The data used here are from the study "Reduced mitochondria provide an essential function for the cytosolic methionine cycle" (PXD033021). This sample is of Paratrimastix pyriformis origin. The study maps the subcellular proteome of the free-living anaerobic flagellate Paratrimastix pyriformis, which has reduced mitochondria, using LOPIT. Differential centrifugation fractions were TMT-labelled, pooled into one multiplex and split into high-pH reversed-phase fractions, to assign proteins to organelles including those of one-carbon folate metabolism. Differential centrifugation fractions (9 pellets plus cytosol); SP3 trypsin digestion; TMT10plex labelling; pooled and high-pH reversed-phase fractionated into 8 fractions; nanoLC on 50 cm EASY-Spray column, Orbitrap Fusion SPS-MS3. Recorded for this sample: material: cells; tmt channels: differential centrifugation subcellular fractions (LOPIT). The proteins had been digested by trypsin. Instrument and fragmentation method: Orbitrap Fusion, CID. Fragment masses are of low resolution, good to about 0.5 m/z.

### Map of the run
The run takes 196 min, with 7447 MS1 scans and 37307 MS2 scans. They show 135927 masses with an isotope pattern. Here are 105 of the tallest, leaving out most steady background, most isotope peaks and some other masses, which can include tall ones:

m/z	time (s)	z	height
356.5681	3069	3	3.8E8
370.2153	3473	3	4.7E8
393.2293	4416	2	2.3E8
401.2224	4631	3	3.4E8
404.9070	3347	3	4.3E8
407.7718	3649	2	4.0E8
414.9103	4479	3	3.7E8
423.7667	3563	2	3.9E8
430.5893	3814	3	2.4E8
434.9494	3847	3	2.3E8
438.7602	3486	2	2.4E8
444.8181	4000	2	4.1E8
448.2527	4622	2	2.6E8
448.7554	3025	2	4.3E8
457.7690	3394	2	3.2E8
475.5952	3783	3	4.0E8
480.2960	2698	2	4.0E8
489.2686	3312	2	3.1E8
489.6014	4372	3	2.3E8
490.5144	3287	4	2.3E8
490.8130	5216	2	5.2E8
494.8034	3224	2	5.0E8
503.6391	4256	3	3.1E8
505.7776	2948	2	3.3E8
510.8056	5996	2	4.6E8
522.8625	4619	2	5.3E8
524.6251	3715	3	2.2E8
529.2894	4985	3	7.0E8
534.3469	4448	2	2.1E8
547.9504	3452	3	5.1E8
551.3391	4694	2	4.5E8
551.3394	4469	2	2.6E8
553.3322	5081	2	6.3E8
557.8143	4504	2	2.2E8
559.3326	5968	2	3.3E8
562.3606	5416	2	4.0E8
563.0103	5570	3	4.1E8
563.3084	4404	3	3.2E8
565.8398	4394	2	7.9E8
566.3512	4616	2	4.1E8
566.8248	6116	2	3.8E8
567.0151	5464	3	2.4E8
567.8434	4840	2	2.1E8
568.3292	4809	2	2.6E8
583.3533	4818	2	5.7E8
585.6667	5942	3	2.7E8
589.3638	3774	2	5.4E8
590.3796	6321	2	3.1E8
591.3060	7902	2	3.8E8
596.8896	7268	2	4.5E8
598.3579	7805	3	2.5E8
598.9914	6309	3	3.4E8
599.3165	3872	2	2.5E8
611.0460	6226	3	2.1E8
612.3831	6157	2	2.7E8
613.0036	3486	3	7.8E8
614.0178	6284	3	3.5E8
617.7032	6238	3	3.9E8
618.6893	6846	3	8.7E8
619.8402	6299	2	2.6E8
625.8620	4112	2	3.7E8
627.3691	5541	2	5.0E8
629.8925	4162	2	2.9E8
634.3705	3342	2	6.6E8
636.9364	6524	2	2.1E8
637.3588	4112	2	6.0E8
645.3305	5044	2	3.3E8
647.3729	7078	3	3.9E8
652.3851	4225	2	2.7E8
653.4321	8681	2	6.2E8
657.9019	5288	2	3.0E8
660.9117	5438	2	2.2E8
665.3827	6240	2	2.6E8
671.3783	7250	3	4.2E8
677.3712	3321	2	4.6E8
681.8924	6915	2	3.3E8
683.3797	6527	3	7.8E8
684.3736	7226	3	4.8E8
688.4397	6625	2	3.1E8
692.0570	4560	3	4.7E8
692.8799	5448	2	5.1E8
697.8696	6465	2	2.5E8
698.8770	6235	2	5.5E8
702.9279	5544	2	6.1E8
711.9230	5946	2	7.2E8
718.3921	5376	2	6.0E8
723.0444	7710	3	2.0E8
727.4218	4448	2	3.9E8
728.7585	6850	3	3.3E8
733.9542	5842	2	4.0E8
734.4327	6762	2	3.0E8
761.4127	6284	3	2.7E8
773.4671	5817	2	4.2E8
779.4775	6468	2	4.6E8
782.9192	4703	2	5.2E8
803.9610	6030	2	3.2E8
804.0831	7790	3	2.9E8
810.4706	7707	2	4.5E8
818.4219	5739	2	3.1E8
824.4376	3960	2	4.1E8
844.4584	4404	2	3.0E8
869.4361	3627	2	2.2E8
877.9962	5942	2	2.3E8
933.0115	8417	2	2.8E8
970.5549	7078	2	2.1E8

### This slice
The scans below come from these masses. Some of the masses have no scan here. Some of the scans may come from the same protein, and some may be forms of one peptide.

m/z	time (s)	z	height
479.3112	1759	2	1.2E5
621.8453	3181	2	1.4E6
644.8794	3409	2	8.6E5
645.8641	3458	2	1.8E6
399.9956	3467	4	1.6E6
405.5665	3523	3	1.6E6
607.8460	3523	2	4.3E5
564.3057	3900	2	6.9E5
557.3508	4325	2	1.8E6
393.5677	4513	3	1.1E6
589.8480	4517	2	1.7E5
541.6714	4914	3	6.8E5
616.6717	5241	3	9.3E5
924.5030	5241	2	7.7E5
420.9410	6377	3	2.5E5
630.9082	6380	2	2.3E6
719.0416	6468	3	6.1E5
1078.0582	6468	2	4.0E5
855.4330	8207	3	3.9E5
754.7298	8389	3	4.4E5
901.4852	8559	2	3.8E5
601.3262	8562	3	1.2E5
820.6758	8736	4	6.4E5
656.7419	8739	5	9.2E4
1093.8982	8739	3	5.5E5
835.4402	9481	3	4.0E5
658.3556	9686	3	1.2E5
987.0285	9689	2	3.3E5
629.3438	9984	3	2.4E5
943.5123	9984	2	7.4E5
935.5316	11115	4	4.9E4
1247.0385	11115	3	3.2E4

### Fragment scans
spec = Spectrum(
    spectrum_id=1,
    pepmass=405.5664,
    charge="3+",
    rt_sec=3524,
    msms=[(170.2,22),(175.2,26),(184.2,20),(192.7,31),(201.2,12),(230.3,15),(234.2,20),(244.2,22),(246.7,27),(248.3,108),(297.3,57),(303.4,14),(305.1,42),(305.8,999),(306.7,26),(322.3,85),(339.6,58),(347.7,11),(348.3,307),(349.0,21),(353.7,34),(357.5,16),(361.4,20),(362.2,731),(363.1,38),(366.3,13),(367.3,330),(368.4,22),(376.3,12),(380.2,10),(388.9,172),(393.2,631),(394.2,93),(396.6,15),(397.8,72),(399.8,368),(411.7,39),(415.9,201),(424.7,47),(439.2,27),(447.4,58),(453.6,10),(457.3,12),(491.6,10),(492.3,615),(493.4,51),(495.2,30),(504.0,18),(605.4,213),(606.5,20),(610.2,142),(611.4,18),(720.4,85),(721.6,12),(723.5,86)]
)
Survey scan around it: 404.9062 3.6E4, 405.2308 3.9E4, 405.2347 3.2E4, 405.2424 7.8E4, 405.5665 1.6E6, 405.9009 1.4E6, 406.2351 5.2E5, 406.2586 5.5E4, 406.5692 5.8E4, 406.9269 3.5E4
Putative IDs:
  (+229.16)-HQDLVAFR 99%
From: U4/U6.U5 tri-snRNP-associated protein 1 (PAPYR_5853, A0ABQ8UGU2)
Labelled peaks: 175.2 (y1); 246.7 (y4 2+); 248.3 (b2 2+); 305.1 (y2-NH3); 305.8 (b3 2+); 322.3 (y2); 362.2 (b4 2+); 367.3 (b1); 368.4 (b1 13C); 393.2 (y3); 394.2 (y3 13C); 399.8 (prec-H2O 3+); 415.9 (y7-H2O 2+); 424.7 (y7 2+); 447.4 (b6 2+); 492.3 (y4); 493.4 (y4 13C); 495.2 (b2); 605.4 (y5); 606.5 (y5 13C); 610.2 (b3); 611.4 (b3 13C); 720.4 (y6); 721.6 (y6 13C); 723.5 (b4)

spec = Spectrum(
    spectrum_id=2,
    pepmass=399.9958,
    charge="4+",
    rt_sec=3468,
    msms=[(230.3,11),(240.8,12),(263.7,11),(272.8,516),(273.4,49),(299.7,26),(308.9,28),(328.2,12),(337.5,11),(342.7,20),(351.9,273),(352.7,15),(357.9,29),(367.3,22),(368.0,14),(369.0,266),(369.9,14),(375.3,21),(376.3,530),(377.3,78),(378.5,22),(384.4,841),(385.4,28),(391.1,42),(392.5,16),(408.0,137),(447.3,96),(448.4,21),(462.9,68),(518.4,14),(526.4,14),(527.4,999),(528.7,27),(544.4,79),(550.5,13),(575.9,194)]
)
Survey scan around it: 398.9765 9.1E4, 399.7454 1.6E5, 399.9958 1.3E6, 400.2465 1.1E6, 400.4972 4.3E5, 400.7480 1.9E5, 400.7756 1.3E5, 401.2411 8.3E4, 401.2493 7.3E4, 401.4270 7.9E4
Putative IDs:
  (+229.16)-HIPHPLEPAK(+229.16) 99%
From: Mannose-1-phosphate guanylyltransferase (PAPYR_3504, A0ABQ8URW0)
Labelled peaks: 272.8 (y3 2+); 351.9 (b7 3+); 357.9 (b4 2+); 367.3 (b1); 376.3 (y1); 377.3 (y1 13C); 384.4 (b8 3+); 408.0 (b9 3+); 447.3 (y2); 448.4 (y2 13C); 462.9 (b6 2+); 527.4 (b7 2+); 544.4 (y3); 575.9 (b8 2+)

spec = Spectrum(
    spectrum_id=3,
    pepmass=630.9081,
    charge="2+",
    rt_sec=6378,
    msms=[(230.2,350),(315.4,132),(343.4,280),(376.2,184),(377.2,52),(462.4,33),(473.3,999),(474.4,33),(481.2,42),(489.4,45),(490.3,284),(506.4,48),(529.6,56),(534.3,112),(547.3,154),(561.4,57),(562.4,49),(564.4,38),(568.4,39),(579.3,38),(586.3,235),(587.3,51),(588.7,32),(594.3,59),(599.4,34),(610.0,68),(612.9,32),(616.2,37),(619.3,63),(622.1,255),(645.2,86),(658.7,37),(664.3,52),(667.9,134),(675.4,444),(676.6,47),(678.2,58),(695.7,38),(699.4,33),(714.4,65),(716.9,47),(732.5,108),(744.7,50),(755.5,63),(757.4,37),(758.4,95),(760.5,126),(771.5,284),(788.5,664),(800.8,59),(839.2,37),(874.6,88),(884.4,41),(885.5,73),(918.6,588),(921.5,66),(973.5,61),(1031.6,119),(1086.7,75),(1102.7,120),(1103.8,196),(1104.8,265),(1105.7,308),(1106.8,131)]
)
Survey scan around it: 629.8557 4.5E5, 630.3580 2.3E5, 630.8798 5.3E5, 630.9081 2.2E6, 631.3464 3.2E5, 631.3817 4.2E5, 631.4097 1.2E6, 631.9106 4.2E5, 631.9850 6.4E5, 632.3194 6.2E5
Putative IDs:
  (+229.16)-LFGQLPK(+229.16) 99%
From: Mannose-1-phosphate guanylyltransferase (PAPYR_3504, A0ABQ8URW0)
Labelled peaks: 315.4 (a1); 343.4 (b1); 376.2 (y1); 377.2 (y1 13C); 462.4 (a2); 473.3 (y2); 474.4 (y2 13C); 490.3 (b2); 547.3 (b3); 568.4 (y3-H2O); 586.3 (y3); 587.3 (y3 13C); 622.1 (prec-H2O 2+); 675.4 (b4); 676.6 (b4 13C); 714.4 (y4); 760.5 (a5); 771.5 (y5); 788.5 (b5); 885.5 (b6); 918.6 (y6)

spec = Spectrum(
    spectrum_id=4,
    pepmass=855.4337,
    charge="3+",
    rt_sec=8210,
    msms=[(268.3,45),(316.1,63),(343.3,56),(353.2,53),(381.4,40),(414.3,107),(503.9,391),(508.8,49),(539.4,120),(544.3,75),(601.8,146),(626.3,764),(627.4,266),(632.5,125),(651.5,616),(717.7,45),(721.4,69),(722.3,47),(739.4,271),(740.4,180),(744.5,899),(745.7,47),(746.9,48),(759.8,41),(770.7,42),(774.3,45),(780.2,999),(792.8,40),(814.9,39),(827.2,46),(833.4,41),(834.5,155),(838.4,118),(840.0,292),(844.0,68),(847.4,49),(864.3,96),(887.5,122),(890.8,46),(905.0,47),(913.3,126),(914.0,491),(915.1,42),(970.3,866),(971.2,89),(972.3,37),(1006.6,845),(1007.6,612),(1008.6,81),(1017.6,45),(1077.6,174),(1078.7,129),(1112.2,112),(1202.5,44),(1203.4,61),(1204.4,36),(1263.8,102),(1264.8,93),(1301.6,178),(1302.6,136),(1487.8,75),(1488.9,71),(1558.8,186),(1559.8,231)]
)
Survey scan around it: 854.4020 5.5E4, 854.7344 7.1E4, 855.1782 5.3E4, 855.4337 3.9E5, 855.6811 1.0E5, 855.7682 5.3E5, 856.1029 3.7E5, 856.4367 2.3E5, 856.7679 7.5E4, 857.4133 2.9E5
Putative IDs:
  (+229.16)-GEDDAGIEADVWAPAVIPDAPAR 99%
From: Cathepsin B2 cysteine protease (PAPYR_7845, A0ABQ8UC18)
Labelled peaks: 343.3 (y3); 414.3 (y4); 503.9 (y10 2+); 539.4 (y11 2+); 544.3 (b9 2+); 601.8 (b10 2+); 626.3 (y6); 627.4 (y6 13C); 632.5 (y12 2+); 651.5 (b11 2+); 721.4 (y7-H2O); 739.4 (y7 or y14 2+); 744.5 (b12 2+); 774.3 (b6); 780.2 (b13 2+); 838.4 (y8); 864.3 (b15 2+); 887.5 (b7); 913.3 (b16 2+); 970.3 (b17 2+); 1006.6 (y10); 1007.6 (y10 13C); 1017.6 (y20 2+); 1077.6 (y11); 1078.7 (y11 13C); 1202.5 (b10); 1263.8 (y12); 1264.8 (y12 13C); 1301.6 (b11); 1302.6 (b11 13C); 1487.8 (b12); 1488.9 (b12 13C); 1558.8 (b13)

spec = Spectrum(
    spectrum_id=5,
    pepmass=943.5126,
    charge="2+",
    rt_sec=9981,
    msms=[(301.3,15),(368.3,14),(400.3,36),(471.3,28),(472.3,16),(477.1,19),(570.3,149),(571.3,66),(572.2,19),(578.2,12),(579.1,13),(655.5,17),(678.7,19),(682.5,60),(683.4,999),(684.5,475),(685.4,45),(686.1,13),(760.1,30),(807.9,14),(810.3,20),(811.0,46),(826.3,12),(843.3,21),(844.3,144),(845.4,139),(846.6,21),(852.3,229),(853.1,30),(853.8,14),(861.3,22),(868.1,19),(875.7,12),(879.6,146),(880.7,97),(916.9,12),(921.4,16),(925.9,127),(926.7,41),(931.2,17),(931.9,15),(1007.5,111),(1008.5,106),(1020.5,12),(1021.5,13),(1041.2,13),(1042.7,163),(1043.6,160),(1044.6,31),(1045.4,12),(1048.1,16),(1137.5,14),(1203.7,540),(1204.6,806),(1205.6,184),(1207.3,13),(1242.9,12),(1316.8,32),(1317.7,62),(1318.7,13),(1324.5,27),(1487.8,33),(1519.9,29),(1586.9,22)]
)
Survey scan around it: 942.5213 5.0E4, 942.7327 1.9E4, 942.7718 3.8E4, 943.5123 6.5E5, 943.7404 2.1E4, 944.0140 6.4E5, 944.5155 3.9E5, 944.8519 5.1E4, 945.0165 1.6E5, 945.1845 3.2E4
Putative IDs:
  (+229.16)-AVAVIPVYPTDYTTF 99%
From: Uncharacterized protein (PAPYR_8494, A0ABQ8UAJ0)
Labelled peaks: 400.3 (b2); 471.3 (b3); 570.3 (b4); 571.3 (b4 13C); 683.4 (b5); 684.5 (b5 13C); 844.3 (y7); 879.6 (b7); 880.7 (b7 13C); 1007.5 (y8); 1042.7 (b8); 1203.7 (y10); 1316.8 (y11)

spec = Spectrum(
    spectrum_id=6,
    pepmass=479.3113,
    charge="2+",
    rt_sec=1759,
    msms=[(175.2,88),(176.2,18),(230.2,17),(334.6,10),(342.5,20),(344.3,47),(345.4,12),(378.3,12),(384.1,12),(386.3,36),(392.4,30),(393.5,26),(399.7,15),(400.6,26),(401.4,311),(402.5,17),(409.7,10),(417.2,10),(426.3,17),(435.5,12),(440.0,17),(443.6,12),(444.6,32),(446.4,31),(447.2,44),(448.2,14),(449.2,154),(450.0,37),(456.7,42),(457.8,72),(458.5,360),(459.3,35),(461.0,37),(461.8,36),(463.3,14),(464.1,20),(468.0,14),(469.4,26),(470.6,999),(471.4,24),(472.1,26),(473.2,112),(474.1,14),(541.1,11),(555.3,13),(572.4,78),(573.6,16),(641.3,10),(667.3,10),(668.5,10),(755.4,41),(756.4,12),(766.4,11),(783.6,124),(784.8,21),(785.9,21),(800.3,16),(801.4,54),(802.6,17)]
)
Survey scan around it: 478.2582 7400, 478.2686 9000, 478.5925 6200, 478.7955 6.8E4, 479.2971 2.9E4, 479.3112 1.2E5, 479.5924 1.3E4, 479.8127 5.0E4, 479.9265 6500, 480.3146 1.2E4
Putative IDs:
  (+229.16)-RGVAAVR 35%
From: Non-specific serine/threonine protein kinase (PAPYR_3145, A0ABQ8UMX0), if the peptide is right
Labelled peaks: 175.2 (y1); 386.3 (b1); 470.6 (prec-H2O 2+); 572.4 (y6); 783.6 (b6)

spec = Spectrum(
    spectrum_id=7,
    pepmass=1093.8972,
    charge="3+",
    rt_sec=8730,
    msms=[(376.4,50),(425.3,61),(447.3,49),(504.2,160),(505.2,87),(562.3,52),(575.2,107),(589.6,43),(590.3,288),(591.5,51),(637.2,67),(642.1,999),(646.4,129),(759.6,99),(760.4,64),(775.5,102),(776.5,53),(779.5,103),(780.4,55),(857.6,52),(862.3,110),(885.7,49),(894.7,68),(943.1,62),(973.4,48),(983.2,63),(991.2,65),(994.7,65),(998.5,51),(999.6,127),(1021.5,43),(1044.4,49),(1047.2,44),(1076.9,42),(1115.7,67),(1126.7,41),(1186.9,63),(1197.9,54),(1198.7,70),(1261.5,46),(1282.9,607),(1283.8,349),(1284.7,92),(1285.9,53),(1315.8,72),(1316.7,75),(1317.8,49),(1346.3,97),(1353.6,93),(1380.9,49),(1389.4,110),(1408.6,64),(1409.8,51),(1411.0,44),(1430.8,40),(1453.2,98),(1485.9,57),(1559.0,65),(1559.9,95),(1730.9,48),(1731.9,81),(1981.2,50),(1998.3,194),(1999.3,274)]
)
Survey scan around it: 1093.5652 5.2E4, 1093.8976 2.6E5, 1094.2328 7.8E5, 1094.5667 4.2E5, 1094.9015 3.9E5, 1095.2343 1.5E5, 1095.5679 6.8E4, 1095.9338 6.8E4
Putative IDs:
  (+229.16)-FGGVPGLEEAENEGDGPLPPDDVLAAGAK(+229.16) 99%
From: Uncharacterized protein (PAPYR_8494, A0ABQ8UAJ0)
Labelled peaks: 376.4 (y1); 447.3 (y2); 504.2 (y3); 575.2 (y4); 590.3 (b4); 642.1 (y11 2+); 646.4 (y5); 759.6 (y6); 760.4 (y6 13C); 775.5 (y14 2+); 857.6 (b7); 885.7 (b16-H2O 2+); 894.7 (b16 2+); 943.1 (b17 2+); 983.2 (y18 2+); 999.6 (b18 2+); 1115.7 (b9); 1282.9 (y11); 1283.8 (y11 13C); 1315.8 (b11); 1353.6 (b25 2+); 1730.9 (b15)

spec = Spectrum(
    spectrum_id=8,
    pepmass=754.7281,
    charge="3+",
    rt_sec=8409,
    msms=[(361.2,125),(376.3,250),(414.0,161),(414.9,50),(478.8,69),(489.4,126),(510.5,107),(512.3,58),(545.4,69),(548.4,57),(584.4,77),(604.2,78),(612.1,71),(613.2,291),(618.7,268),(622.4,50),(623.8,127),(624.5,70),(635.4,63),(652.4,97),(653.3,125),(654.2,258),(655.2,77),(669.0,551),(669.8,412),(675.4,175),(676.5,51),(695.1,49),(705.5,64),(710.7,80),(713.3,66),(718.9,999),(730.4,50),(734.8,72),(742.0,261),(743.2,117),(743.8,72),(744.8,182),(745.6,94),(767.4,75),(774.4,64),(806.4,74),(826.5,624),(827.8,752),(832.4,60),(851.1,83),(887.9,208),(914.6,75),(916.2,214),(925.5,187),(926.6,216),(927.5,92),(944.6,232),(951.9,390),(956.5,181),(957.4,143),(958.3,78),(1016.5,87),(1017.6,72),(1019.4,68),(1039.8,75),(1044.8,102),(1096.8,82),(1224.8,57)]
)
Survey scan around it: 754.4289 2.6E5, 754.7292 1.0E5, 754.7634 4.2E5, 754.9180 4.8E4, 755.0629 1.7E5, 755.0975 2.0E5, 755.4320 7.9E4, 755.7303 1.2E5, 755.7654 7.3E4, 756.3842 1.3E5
Putative IDs:
  (+229.16)-FEIEEAANLGNATQLAWR 60%
From: U3 small nucleolar RNA-associated protein 6 (PAPYR_1408, A0ABQ8USW3), if the peptide is right
Labelled peaks: 361.2 (y2); 545.4 (y4); 622.4 (y11 2+); 623.8 (b9 2+); 652.4 (b10 2+); 730.4 (b4-H2O); 744.8 (b12 2+); 774.4 (y6); 916.2 (b15 2+); 951.9 (b16 2+); 1016.5 (y9); 1019.4 (b7); 1044.8 (b17 2+)

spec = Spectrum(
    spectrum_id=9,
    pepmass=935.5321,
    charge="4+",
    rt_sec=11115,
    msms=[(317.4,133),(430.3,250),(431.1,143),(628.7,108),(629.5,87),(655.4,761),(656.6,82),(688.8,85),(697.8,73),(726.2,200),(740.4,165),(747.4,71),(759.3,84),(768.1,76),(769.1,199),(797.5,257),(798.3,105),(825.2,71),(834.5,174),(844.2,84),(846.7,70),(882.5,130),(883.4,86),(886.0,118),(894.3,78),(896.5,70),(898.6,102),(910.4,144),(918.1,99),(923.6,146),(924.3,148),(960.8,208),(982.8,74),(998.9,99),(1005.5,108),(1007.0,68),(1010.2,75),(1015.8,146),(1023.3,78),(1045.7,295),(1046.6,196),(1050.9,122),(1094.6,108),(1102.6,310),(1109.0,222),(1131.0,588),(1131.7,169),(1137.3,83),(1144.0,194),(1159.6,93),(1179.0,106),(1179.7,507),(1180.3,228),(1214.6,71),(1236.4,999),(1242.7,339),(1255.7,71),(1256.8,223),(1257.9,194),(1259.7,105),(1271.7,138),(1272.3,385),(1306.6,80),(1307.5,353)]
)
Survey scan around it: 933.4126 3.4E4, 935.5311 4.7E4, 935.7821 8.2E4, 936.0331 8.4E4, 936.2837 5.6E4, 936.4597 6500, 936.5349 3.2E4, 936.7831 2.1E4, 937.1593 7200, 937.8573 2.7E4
Putative IDs:
  (+229.16)-LLQYSPDPLPLGSPLVVALGGPGASSLLAAPTAPNR 90%
From: Non-specific serine/threonine protein kinase (PAPYR_3145, A0ABQ8UMX0)
Labelled peaks: 655.4 (y6); 656.6 (y6 13C); 747.4 (b4); 769.1 (y17 2+); 797.5 (y8); 798.3 (y8 13C); 834.5 (b5); 1010.2 (b17 2+); 1045.7 (b18 2+); 1102.6 (b19 2+); 1109.0 (y24 2+); 1131.0 (b20 2+); 1137.3 (y25 2+); 1179.7 (y12-H2O); 1236.4 (b23 2+); 1242.7 (y27 2+); 1256.8 (b9); 1257.9 (b9 13C); 1271.7 (b24 2+)

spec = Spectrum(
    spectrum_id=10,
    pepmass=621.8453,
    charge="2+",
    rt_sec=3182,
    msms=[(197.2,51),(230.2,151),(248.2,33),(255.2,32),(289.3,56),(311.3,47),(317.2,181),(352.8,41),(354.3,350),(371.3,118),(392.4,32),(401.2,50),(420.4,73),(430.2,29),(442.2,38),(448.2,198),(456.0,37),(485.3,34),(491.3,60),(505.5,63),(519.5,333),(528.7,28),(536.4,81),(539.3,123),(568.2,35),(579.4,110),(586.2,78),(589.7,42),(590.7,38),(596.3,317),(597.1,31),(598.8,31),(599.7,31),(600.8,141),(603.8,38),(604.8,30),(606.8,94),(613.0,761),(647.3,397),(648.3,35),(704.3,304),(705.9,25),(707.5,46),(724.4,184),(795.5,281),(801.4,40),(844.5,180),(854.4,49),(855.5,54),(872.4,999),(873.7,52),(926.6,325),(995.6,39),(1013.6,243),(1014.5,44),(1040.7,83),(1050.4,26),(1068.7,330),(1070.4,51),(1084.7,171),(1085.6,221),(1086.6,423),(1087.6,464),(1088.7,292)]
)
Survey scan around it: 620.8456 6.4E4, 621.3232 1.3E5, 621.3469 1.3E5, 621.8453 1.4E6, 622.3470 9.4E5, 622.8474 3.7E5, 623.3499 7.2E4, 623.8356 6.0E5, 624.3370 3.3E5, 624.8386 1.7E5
Putative IDs:
  (+229.16)-SMAQGPAPVR 99%
From: Mannose-1-phosphate guanylyltransferase (PAPYR_3504, A0ABQ8URW0)
Labelled peaks: 289.3 (a1); 317.2 (b1); 371.3 (y3); 420.4 (a2); 430.2 (b2-H2O); 442.2 (y4); 448.2 (b2); 491.3 (a3); 519.5 (b3); 539.3 (y5); 579.4 (y6-NH3); 596.3 (y6); 597.1 (y6 13C); 613.0 (prec-H2O 2+); 647.3 (b4); 648.3 (b4 13C); 704.3 (b5); 707.5 (y7-NH3); 724.4 (y7); 795.5 (y8); 801.4 (b6); 844.5 (a7); 854.4 (b7-H2O); 855.5 (b7-NH3); 872.4 (b7); 926.6 (y9); 1050.4 (b9-H2O); 1068.7 (b9)

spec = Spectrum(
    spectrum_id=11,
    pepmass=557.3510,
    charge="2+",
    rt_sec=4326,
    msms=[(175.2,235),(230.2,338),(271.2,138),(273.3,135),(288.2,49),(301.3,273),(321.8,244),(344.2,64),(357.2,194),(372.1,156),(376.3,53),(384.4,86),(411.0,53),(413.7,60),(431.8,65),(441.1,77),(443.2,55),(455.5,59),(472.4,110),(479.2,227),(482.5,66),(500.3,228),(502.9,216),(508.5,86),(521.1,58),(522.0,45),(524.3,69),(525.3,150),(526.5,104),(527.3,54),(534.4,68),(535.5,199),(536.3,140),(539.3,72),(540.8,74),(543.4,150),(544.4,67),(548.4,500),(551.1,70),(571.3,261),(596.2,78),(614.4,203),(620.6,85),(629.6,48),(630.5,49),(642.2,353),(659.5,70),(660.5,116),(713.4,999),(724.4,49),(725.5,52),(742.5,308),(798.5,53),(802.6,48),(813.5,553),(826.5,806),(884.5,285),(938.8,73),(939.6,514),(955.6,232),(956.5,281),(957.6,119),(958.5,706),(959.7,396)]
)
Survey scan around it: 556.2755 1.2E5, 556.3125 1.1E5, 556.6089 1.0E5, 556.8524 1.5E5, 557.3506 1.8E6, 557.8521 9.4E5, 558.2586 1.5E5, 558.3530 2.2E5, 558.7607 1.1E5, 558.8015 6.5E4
Putative IDs:
  (+229.16)-AAQAAAILR 99%
From: Coatomer subunit epsilon (CopE) (PAPYR_8051, A0ABQ8UBJ7)
Labelled peaks: 175.2 (y1); 271.2 (y2-NH3); 273.3 (a1); 288.2 (y2); 301.3 (b1); 344.2 (a2); 372.1 (b2); 472.4 (y4); 500.3 (b3); 525.3 (y5-H2O); 543.4 (y5); 544.4 (y5 13C); 548.4 (prec-H2O 2+); 571.3 (b4); 614.4 (y6); 642.2 (b5); 713.4 (b6); 725.5 (y7-NH3); 742.5 (y7); 798.5 (a7); 813.5 (y8); 826.5 (b7); 939.6 (b8)

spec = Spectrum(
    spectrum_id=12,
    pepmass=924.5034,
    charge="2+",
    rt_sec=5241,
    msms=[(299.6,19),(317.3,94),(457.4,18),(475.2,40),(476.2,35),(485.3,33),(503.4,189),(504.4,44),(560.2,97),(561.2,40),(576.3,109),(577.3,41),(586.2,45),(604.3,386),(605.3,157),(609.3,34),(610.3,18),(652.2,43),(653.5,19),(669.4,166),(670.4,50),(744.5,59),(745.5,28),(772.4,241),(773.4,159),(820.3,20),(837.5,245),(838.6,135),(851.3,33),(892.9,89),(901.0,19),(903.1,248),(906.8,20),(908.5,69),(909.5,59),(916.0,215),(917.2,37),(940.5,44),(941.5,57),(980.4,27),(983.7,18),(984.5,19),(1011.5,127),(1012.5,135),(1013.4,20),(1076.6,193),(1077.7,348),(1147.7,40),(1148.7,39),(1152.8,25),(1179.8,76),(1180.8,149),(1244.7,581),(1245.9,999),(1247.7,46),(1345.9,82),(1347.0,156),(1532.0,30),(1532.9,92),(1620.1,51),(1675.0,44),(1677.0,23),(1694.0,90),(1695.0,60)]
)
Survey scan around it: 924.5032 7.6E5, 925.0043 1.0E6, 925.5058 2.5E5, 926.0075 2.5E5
Putative IDs:
  (+229.16)-SWTPAPAAPAPPSAAAR 99%
From: U3 small nucleolar RNA-associated protein 6 (PAPYR_1408, A0ABQ8USW3)
Labelled peaks: 317.3 (y3 or b1); 457.4 (y5-H2O); 485.3 (b2-H2O); 503.4 (b2); 504.4 (b2 13C); 576.3 (a3); 604.3 (b3); 605.3 (b3 13C); 669.4 (y7); 670.4 (y7 13C); 744.5 (a5); 772.4 (b5); 837.5 (y9); 838.6 (y9 13C); 908.5 (y10); 940.5 (b7); 1011.5 (b8); 1076.6 (y12); 1147.7 (y13); 1179.8 (b10); 1244.7 (y14); 1345.9 (y15)

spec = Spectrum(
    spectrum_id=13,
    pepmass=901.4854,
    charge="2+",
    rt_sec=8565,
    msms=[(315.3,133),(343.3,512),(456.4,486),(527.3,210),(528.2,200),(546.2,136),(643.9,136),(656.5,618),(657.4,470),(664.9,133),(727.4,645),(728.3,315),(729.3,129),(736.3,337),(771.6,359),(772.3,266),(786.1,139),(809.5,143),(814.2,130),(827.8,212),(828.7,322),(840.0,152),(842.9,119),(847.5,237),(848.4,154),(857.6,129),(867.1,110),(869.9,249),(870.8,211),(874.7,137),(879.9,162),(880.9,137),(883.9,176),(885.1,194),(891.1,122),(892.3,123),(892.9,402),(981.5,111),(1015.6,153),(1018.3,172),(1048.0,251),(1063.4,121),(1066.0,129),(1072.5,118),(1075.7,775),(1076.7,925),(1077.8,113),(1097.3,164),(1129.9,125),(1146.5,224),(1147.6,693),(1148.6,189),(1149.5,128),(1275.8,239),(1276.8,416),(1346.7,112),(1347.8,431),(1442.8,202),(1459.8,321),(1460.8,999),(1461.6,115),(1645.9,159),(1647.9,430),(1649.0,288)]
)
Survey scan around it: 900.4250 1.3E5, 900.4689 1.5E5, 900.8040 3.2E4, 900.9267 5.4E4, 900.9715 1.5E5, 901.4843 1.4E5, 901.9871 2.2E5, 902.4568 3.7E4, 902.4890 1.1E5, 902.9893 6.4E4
Putative IDs:
  (+229.16)-ILAEAPSC(+57.02)WALWR 99%
From: U3 small nucleolar RNA-associated protein 6 (PAPYR_1408, A0ABQ8USW3)
Labelled peaks: 315.3 (a1); 343.3 (b1); 456.4 (b2); 527.3 (b3 or y4-H2O); 656.5 (b4); 727.4 (b5); 728.3 (b5 13C); 892.9 (prec-H2O 2+); 1075.7 (y8); 1146.5 (y9); 1275.8 (y10); 1346.7 (y11); 1442.8 (y12-NH3); 1459.8 (y12)

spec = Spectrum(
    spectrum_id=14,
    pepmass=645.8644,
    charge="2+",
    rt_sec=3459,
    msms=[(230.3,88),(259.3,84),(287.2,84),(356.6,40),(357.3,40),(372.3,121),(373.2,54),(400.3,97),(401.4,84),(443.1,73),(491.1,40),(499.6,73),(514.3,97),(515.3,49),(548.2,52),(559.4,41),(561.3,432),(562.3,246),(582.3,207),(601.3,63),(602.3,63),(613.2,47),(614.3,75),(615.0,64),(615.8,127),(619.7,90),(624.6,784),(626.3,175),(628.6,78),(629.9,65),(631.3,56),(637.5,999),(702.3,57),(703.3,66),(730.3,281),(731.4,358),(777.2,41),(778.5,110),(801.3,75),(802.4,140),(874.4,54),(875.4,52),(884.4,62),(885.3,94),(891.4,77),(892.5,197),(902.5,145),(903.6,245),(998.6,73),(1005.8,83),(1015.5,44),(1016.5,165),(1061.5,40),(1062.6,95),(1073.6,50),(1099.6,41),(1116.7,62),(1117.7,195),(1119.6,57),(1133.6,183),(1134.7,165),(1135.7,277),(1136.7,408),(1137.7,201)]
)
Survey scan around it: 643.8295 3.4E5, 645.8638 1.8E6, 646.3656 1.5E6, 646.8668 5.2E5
Putative IDs:
  (+229.16)-GINSEATITR 99%
From: Coatomer subunit epsilon (CopE) (PAPYR_8051, A0ABQ8UBJ7)
Labelled peaks: 259.3 (a1); 287.2 (b1); 372.3 (a2); 400.3 (b2); 514.3 (b3); 561.3 (y5); 601.3 (b4); 730.3 (b5); 801.3 (b6); 874.4 (y8-NH3); 884.4 (b7-H2O); 891.4 (y8); 902.5 (b7); 998.6 (b8-NH3); 1015.5 (b8); 1099.6 (b9-NH3); 1116.7 (b9)

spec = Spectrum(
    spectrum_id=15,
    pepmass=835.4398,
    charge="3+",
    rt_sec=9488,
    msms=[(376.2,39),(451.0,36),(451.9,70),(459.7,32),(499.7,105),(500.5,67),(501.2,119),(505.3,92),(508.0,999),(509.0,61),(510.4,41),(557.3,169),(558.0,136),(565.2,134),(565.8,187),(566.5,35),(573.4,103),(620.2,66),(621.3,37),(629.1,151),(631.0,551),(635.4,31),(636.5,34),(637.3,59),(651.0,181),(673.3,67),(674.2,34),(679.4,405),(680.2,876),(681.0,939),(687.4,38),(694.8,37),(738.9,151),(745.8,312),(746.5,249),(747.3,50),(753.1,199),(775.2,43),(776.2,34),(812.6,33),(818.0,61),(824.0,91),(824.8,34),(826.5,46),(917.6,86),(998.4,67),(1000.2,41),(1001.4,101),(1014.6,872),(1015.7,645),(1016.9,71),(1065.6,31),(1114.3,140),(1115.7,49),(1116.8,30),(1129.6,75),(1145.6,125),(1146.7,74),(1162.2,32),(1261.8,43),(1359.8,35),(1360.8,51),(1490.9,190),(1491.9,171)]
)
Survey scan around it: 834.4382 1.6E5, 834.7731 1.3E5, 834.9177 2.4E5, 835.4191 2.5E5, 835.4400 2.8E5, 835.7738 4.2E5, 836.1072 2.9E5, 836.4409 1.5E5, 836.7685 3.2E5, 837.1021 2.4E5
Putative IDs:
  (+229.16)-GFAPAPLDMMVMPPSLDEK(+229.16) 99%
From: Cathepsin B2 cysteine protease (PAPYR_7845, A0ABQ8UC18)
Labelled peaks: 376.2 (y1); 505.3 (b3 or y2); 508.0 (y7 2+); 565.8 (b9 2+); 573.4 (y8 2+); 620.2 (y3); 631.0 (b10 2+); 673.3 (b5); 674.2 (b5 13C); 679.4 (y10-H2O 2+); 680.2 (b11 2+); 745.8 (b12 2+); 917.6 (y6); 998.4 (b8); 1014.6 (y7); 1015.7 (y7 13C); 1129.6 (b9); 1145.6 (y8); 1146.7 (y8 13C); 1359.8 (b11); 1490.9 (b12); 1491.9 (b12 13C)

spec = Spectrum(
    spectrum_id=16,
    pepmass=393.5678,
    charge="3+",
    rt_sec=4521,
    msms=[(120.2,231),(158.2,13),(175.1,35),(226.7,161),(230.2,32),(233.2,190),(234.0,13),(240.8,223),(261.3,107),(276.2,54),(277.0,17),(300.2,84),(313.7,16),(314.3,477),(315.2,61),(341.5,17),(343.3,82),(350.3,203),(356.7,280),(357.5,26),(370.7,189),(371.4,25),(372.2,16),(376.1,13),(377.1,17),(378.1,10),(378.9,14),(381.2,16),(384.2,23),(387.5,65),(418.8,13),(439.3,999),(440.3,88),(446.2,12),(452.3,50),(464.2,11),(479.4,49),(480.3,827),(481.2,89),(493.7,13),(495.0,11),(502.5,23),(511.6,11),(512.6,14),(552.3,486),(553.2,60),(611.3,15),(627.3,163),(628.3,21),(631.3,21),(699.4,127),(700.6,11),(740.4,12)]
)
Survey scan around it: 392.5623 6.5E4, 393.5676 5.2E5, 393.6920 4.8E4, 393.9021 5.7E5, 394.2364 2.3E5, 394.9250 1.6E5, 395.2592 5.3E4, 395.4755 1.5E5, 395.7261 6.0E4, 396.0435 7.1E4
Putative IDs:
  (+229.16)-LHFIYTR 99%
From: U3 small nucleolar RNA-associated protein 6 (PAPYR_1408, A0ABQ8USW3)
Labelled peaks: 120.2 (Imm-F); 175.1 (y1); 240.8 (b2 2+); 276.2 (y2); 314.3 (b3 2+); 343.3 (b1); 350.3 (y5 2+); 370.7 (b4 2+); 439.3 (y3); 440.3 (y3 13C); 480.3 (b2); 481.2 (b2 13C); 552.3 (y4); 553.2 (y4 13C); 627.3 (b3); 628.3 (b3 13C); 699.4 (y5)

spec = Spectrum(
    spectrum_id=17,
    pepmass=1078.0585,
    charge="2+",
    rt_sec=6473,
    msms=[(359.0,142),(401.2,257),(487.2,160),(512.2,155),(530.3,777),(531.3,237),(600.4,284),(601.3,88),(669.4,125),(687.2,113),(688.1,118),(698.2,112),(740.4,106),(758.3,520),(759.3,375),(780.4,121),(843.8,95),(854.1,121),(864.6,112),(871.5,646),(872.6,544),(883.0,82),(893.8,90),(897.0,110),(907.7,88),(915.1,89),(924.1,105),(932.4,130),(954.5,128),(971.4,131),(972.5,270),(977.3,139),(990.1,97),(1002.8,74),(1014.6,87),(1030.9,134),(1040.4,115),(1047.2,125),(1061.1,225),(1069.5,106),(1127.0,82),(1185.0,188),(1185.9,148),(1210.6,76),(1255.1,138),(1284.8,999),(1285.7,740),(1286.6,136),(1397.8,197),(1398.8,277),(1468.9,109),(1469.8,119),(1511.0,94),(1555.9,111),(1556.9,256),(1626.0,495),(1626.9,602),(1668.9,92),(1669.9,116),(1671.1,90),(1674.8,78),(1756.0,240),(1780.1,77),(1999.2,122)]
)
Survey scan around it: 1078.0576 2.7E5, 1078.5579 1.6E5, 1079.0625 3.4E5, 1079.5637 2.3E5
Putative IDs:
  (+229.16)-EQLSALPSENVLDEPER 99%
From: Mannose-1-phosphate guanylyltransferase (PAPYR_3504, A0ABQ8URW0)
Labelled peaks: 359.0 (b1); 401.2 (y3); 487.2 (b2); 530.3 (y4); 531.3 (y4 13C); 600.4 (b3); 601.3 (b3 13C); 669.4 (b4-H2O); 740.4 (b5-H2O or y6-H2O); 758.3 (y6 or b5); 871.5 (b6); 954.5 (y8-NH3); 971.4 (y8); 1284.8 (y11); 1285.7 (y11 13C); 1397.8 (y12 or b11); 1468.9 (y13); 1469.8 (y13 13C); 1511.0 (b12); 1555.9 (y14); 1626.0 (b13); 1626.9 (b13 13C); 1668.9 (y15); 1669.9 (y15 13C); 1780.1 (y16-NH3)

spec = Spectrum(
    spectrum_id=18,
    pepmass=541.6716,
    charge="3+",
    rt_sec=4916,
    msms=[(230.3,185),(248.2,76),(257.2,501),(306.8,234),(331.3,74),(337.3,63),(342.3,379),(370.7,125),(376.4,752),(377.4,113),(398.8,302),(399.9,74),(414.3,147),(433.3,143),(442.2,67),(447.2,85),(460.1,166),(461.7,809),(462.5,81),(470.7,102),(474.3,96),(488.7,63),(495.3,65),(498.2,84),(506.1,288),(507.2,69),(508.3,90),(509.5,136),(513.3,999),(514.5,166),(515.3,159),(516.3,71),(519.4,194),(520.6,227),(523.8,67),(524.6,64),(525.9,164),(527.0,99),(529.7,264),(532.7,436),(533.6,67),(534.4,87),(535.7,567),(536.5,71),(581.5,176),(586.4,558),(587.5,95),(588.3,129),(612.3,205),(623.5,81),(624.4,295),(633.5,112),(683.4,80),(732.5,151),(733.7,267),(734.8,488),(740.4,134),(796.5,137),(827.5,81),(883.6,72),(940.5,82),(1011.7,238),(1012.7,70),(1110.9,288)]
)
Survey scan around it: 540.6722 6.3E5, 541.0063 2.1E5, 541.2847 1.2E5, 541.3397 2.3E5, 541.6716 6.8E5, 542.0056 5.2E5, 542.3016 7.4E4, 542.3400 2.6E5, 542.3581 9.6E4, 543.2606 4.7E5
Putative IDs:
  (+229.16)-TLAAPLSGAVHK(+229.16) 99%
From: U3 small nucleolar RNA-associated protein 6 (PAPYR_1408, A0ABQ8USW3)
Labelled peaks: 257.2 (y2 2+); 306.8 (y3 2+); 331.3 (b1); 342.3 (y4 2+ or b5 2+); 376.4 (y1); 377.4 (y1 13C); 398.8 (b6 2+); 414.3 (y6 2+); 433.3 (b7-H2O 2+); 442.2 (b7 2+); 461.7 (b8-H2O 2+ or y7-H2O 2+); 470.7 (y7 2+ or b8 2+); 495.3 (y2-H2O); 513.3 (y2); 514.5 (y2 13C); 519.4 (y8 2+); 535.7 (prec-H2O 3+); 581.5 (y10-H2O 2+); 586.4 (b4); 587.5 (b4 13C); 612.3 (y3); 624.4 (b11 2+); 683.4 (y4 or b5); 740.4 (y5); 796.5 (b6); 827.5 (y6); 883.6 (b7); 940.5 (y7 or b8); 1011.7 (b9); 1012.7 (b9 13C)

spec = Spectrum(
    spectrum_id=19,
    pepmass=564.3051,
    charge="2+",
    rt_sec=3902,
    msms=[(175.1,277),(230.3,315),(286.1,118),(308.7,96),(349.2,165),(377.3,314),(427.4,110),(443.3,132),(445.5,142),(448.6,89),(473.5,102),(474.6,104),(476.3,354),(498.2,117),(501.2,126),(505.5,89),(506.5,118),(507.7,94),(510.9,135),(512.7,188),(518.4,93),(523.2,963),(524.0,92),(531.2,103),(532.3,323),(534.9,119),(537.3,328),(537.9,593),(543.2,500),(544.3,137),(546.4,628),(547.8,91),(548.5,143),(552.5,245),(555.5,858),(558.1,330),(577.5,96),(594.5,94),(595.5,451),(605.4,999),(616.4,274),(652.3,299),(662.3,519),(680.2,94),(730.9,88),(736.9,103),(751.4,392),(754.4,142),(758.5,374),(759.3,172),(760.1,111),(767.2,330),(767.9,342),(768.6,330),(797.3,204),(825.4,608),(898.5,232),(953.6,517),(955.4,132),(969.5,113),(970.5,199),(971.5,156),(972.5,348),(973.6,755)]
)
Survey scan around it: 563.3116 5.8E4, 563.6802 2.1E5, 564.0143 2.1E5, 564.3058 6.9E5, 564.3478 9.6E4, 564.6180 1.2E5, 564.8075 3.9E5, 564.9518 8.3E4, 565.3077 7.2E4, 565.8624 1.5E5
Putative IDs:
  (+229.16)-FVEGYQR 99%
From: U3 small nucleolar RNA-associated protein 6 (PAPYR_1408, A0ABQ8USW3)
Labelled peaks: 175.1 (y1); 286.1 (y2-NH3); 349.2 (a1); 377.3 (b1); 476.3 (b2); 523.2 (y4); 555.5 (prec-H2O 2+); 605.4 (b3); 652.3 (y5); 662.3 (b4); 751.4 (y6); 825.4 (b5); 953.6 (b6)

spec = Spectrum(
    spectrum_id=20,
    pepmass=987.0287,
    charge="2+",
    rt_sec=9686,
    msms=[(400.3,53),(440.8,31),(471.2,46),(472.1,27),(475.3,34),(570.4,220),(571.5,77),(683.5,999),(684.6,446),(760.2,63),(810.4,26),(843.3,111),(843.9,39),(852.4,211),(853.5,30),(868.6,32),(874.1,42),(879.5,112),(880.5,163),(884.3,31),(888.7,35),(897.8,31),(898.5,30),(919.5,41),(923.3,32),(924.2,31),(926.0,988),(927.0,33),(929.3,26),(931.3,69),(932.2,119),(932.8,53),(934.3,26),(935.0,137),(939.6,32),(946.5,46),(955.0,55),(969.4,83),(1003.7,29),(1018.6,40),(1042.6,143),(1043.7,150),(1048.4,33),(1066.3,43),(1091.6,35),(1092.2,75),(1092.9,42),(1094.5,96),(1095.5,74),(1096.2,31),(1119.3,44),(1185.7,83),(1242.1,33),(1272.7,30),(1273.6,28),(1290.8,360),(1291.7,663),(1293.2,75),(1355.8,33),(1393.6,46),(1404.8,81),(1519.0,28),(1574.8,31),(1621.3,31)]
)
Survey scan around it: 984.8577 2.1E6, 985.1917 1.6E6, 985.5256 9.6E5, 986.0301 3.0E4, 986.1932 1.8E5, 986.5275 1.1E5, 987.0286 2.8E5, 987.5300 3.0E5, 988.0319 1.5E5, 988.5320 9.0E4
Relative to scan 5, the neutral mass is about 87.03 Da heavier. Shared peaks include scan 5's b2, b3, b4, b5, b7 and b8. Moved by the same mass: scan 5's y7 to 931.3 (y8 here), y8 to 1094.5 (y9 here), y10 to 1290.8 (y11 here).
Putative IDs:
  (+229.16)-AVAVIPVYPTDYTTFS 99%
From: Uncharacterized protein (PAPYR_8494, A0ABQ8UAJ0)
Labelled peaks: 400.3 (b2); 471.2 (b3); 570.4 (b4); 571.5 (b4 13C); 683.5 (b5); 684.6 (b5 13C); 879.5 (b7); 931.3 (y8); 1042.6 (b8); 1094.5 (y9); 1095.5 (y9 13C); 1290.8 (y11); 1355.8 (b11); 1519.0 (b12)

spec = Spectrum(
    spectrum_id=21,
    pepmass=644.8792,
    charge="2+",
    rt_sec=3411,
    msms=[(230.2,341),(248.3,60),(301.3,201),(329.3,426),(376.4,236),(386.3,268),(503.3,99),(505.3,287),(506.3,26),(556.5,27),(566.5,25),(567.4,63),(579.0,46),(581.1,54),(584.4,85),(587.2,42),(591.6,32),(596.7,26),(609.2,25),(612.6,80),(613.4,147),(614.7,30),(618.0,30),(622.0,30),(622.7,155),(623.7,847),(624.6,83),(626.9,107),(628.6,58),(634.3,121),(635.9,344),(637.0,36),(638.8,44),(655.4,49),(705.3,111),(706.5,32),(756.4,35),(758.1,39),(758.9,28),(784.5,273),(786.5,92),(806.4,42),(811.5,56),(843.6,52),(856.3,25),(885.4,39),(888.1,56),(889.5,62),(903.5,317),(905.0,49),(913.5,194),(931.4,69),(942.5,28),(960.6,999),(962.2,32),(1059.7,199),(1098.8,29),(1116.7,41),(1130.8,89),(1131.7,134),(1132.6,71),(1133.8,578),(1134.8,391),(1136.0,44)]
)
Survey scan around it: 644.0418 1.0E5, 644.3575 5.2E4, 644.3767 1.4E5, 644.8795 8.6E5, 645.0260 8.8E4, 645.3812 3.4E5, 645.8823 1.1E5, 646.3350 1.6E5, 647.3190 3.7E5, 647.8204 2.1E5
Putative IDs:
  (+229.16)-VGPTAEEK(+229.16) 99%
From: U4/U6.U5 tri-snRNP-associated protein 1 (PAPYR_5853, A0ABQ8UGU2)
Labelled peaks: 301.3 (a1); 329.3 (b1); 376.4 (y1); 386.3 (b2); 505.3 (y2); 506.3 (y2 13C); 584.4 (b4); 634.3 (y3); 635.9 (prec-H2O 2+); 655.4 (b5); 705.3 (y4); 706.5 (y4 13C); 756.4 (a6); 784.5 (b6); 806.4 (y5); 903.5 (y6); 913.5 (b7); 942.5 (y7-H2O); 960.6 (y7)

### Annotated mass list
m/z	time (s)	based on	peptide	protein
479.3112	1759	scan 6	(+229.16)-RGVAAVR (only a guess)	Non-specific serine/threonine protein kinase (A0ABQ8UMX0), if the peptide is right
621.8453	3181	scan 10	(+229.16)-SMAQGPAPVR	Mannose-1-phosphate guanylyltransferase (A0ABQ8URW0)
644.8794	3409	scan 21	(+229.16)-VGPTAEEK(+229.16)	U4/U6.U5 tri-snRNP-associated protein 1 (A0ABQ8UGU2)
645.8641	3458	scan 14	(+229.16)-GINSEATITR	Coatomer subunit epsilon (CopE) (A0ABQ8UBJ7)
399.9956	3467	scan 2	(+229.16)-HIPHPLEPAK(+229.16)	Mannose-1-phosphate guanylyltransferase (A0ABQ8URW0)
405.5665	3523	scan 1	(+229.16)-HQDLVAFR	U4/U6.U5 tri-snRNP-associated protein 1 (A0ABQ8UGU2)
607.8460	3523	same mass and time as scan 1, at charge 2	(+229.16)-HQDLVAFR	U4/U6.U5 tri-snRNP-associated protein 1 (A0ABQ8UGU2)
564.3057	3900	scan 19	(+229.16)-FVEGYQR	U3 small nucleolar RNA-associated protein 6 (A0ABQ8USW3)
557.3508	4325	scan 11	(+229.16)-AAQAAAILR	Coatomer subunit epsilon (CopE) (A0ABQ8UBJ7)
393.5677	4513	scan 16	(+229.16)-LHFIYTR	U3 small nucleolar RNA-associated protein 6 (A0ABQ8USW3)
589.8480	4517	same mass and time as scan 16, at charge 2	(+229.16)-LHFIYTR	U3 small nucleolar RNA-associated protein 6 (A0ABQ8USW3)
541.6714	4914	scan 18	(+229.16)-TLAAPLSGAVHK(+229.16)	U3 small nucleolar RNA-associated protein 6 (A0ABQ8USW3)
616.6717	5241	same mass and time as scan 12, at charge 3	(+229.16)-SWTPAPAAPAPPSAAAR	U3 small nucleolar RNA-associated protein 6 (A0ABQ8USW3)
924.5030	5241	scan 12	(+229.16)-SWTPAPAAPAPPSAAAR	U3 small nucleolar RNA-associated protein 6 (A0ABQ8USW3)
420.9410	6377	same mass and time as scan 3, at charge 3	(+229.16)-LFGQLPK(+229.16)	Mannose-1-phosphate guanylyltransferase (A0ABQ8URW0)
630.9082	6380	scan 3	(+229.16)-LFGQLPK(+229.16)	Mannose-1-phosphate guanylyltransferase (A0ABQ8URW0)
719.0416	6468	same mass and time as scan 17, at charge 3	(+229.16)-EQLSALPSENVLDEPER	Mannose-1-phosphate guanylyltransferase (A0ABQ8URW0)
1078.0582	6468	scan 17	(+229.16)-EQLSALPSENVLDEPER	Mannose-1-phosphate guanylyltransferase (A0ABQ8URW0)
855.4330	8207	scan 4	(+229.16)-GEDDAGIEADVWAPAVIPDAPAR	Cathepsin B2 cysteine protease (A0ABQ8UC18)
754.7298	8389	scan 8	(+229.16)-FEIEEAANLGNATQLAWR (uncertain)	U3 small nucleolar RNA-associated protein 6 (A0ABQ8USW3), if the peptide is right
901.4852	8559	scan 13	(+229.16)-ILAEAPSC(+57.02)WALWR	U3 small nucleolar RNA-associated protein 6 (A0ABQ8USW3)
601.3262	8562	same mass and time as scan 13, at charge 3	(+229.16)-ILAEAPSC(+57.02)WALWR	U3 small nucleolar RNA-associated protein 6 (A0ABQ8USW3)
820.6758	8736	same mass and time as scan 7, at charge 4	(+229.16)-FGGVPGLEEAENEGDGPLPPDDVLAAGAK(+229.16)	Uncharacterized protein (A0ABQ8UAJ0)
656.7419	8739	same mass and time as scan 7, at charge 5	(+229.16)-FGGVPGLEEAENEGDGPLPPDDVLAAGAK(+229.16)	Uncharacterized protein (A0ABQ8UAJ0)
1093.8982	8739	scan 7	(+229.16)-FGGVPGLEEAENEGDGPLPPDDVLAAGAK(+229.16)	Uncharacterized protein (A0ABQ8UAJ0)
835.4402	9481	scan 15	(+229.16)-GFAPAPLDMMVMPPSLDEK(+229.16)	Cathepsin B2 cysteine protease (A0ABQ8UC18)
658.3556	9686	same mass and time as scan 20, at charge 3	(+229.16)-AVAVIPVYPTDYTTFS	Uncharacterized protein (A0ABQ8UAJ0)
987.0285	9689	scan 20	(+229.16)-AVAVIPVYPTDYTTFS	Uncharacterized protein (A0ABQ8UAJ0)
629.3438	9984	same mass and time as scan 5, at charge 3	(+229.16)-AVAVIPVYPTDYTTF	Uncharacterized protein (A0ABQ8UAJ0)
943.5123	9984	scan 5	(+229.16)-AVAVIPVYPTDYTTF	Uncharacterized protein (A0ABQ8UAJ0)
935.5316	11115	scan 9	(+229.16)-LLQYSPDPLPLGSPLVVALGGPGASSLLAAPTAPNR	Non-specific serine/threonine protein kinase (A0ABQ8UMX0)
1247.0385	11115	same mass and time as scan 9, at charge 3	(+229.16)-LLQYSPDPLPLGSPLVVALGGPGASSLLAAPTAPNR	Non-specific serine/threonine protein kinase (A0ABQ8UMX0)

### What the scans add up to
- Scans 1 and 21: 2 peptides of U4/U6.U5 tri-snRNP-associated protein 1 (PAPYR_5853, A0ABQ8UGU2). These scans cover residues 98-105 and 139-146 of its 796 residues.
- Scans 2, 3, 10 and 17: 4 peptides of Mannose-1-phosphate guanylyltransferase (PAPYR_3504, A0ABQ8URW0). These scans cover residues 92-108, 284-300 and 315-324 of its 482 residues.
- Scans 4 and 15: 2 peptides of Cathepsin B2 cysteine protease (PAPYR_7845, A0ABQ8UC18). These scans cover residues 289-311 and 653-671 of its 677 residues.
- Scans 5, 7 and 20: 3 peptides of Uncharacterized protein (PAPYR_8494, A0ABQ8UAJ0). These scans cover residues 49-64 and 370-398 of its 496 residues.
- Scans 11 and 14: 2 peptides of Coatomer subunit epsilon (CopE) (PAPYR_8051, A0ABQ8UBJ7). These scans cover residues 188-197 and 232-240 of its 323 residues.
- Scans 12, 13, 16, 18 and 19: 5 peptides of U3 small nucleolar RNA-associated protein 6 (PAPYR_1408, A0ABQ8USW3). These scans cover residues 94-100, 500-512, 837-848, 864-870 and 895-911 of its 1000 residues. Scan 8 may belong here too.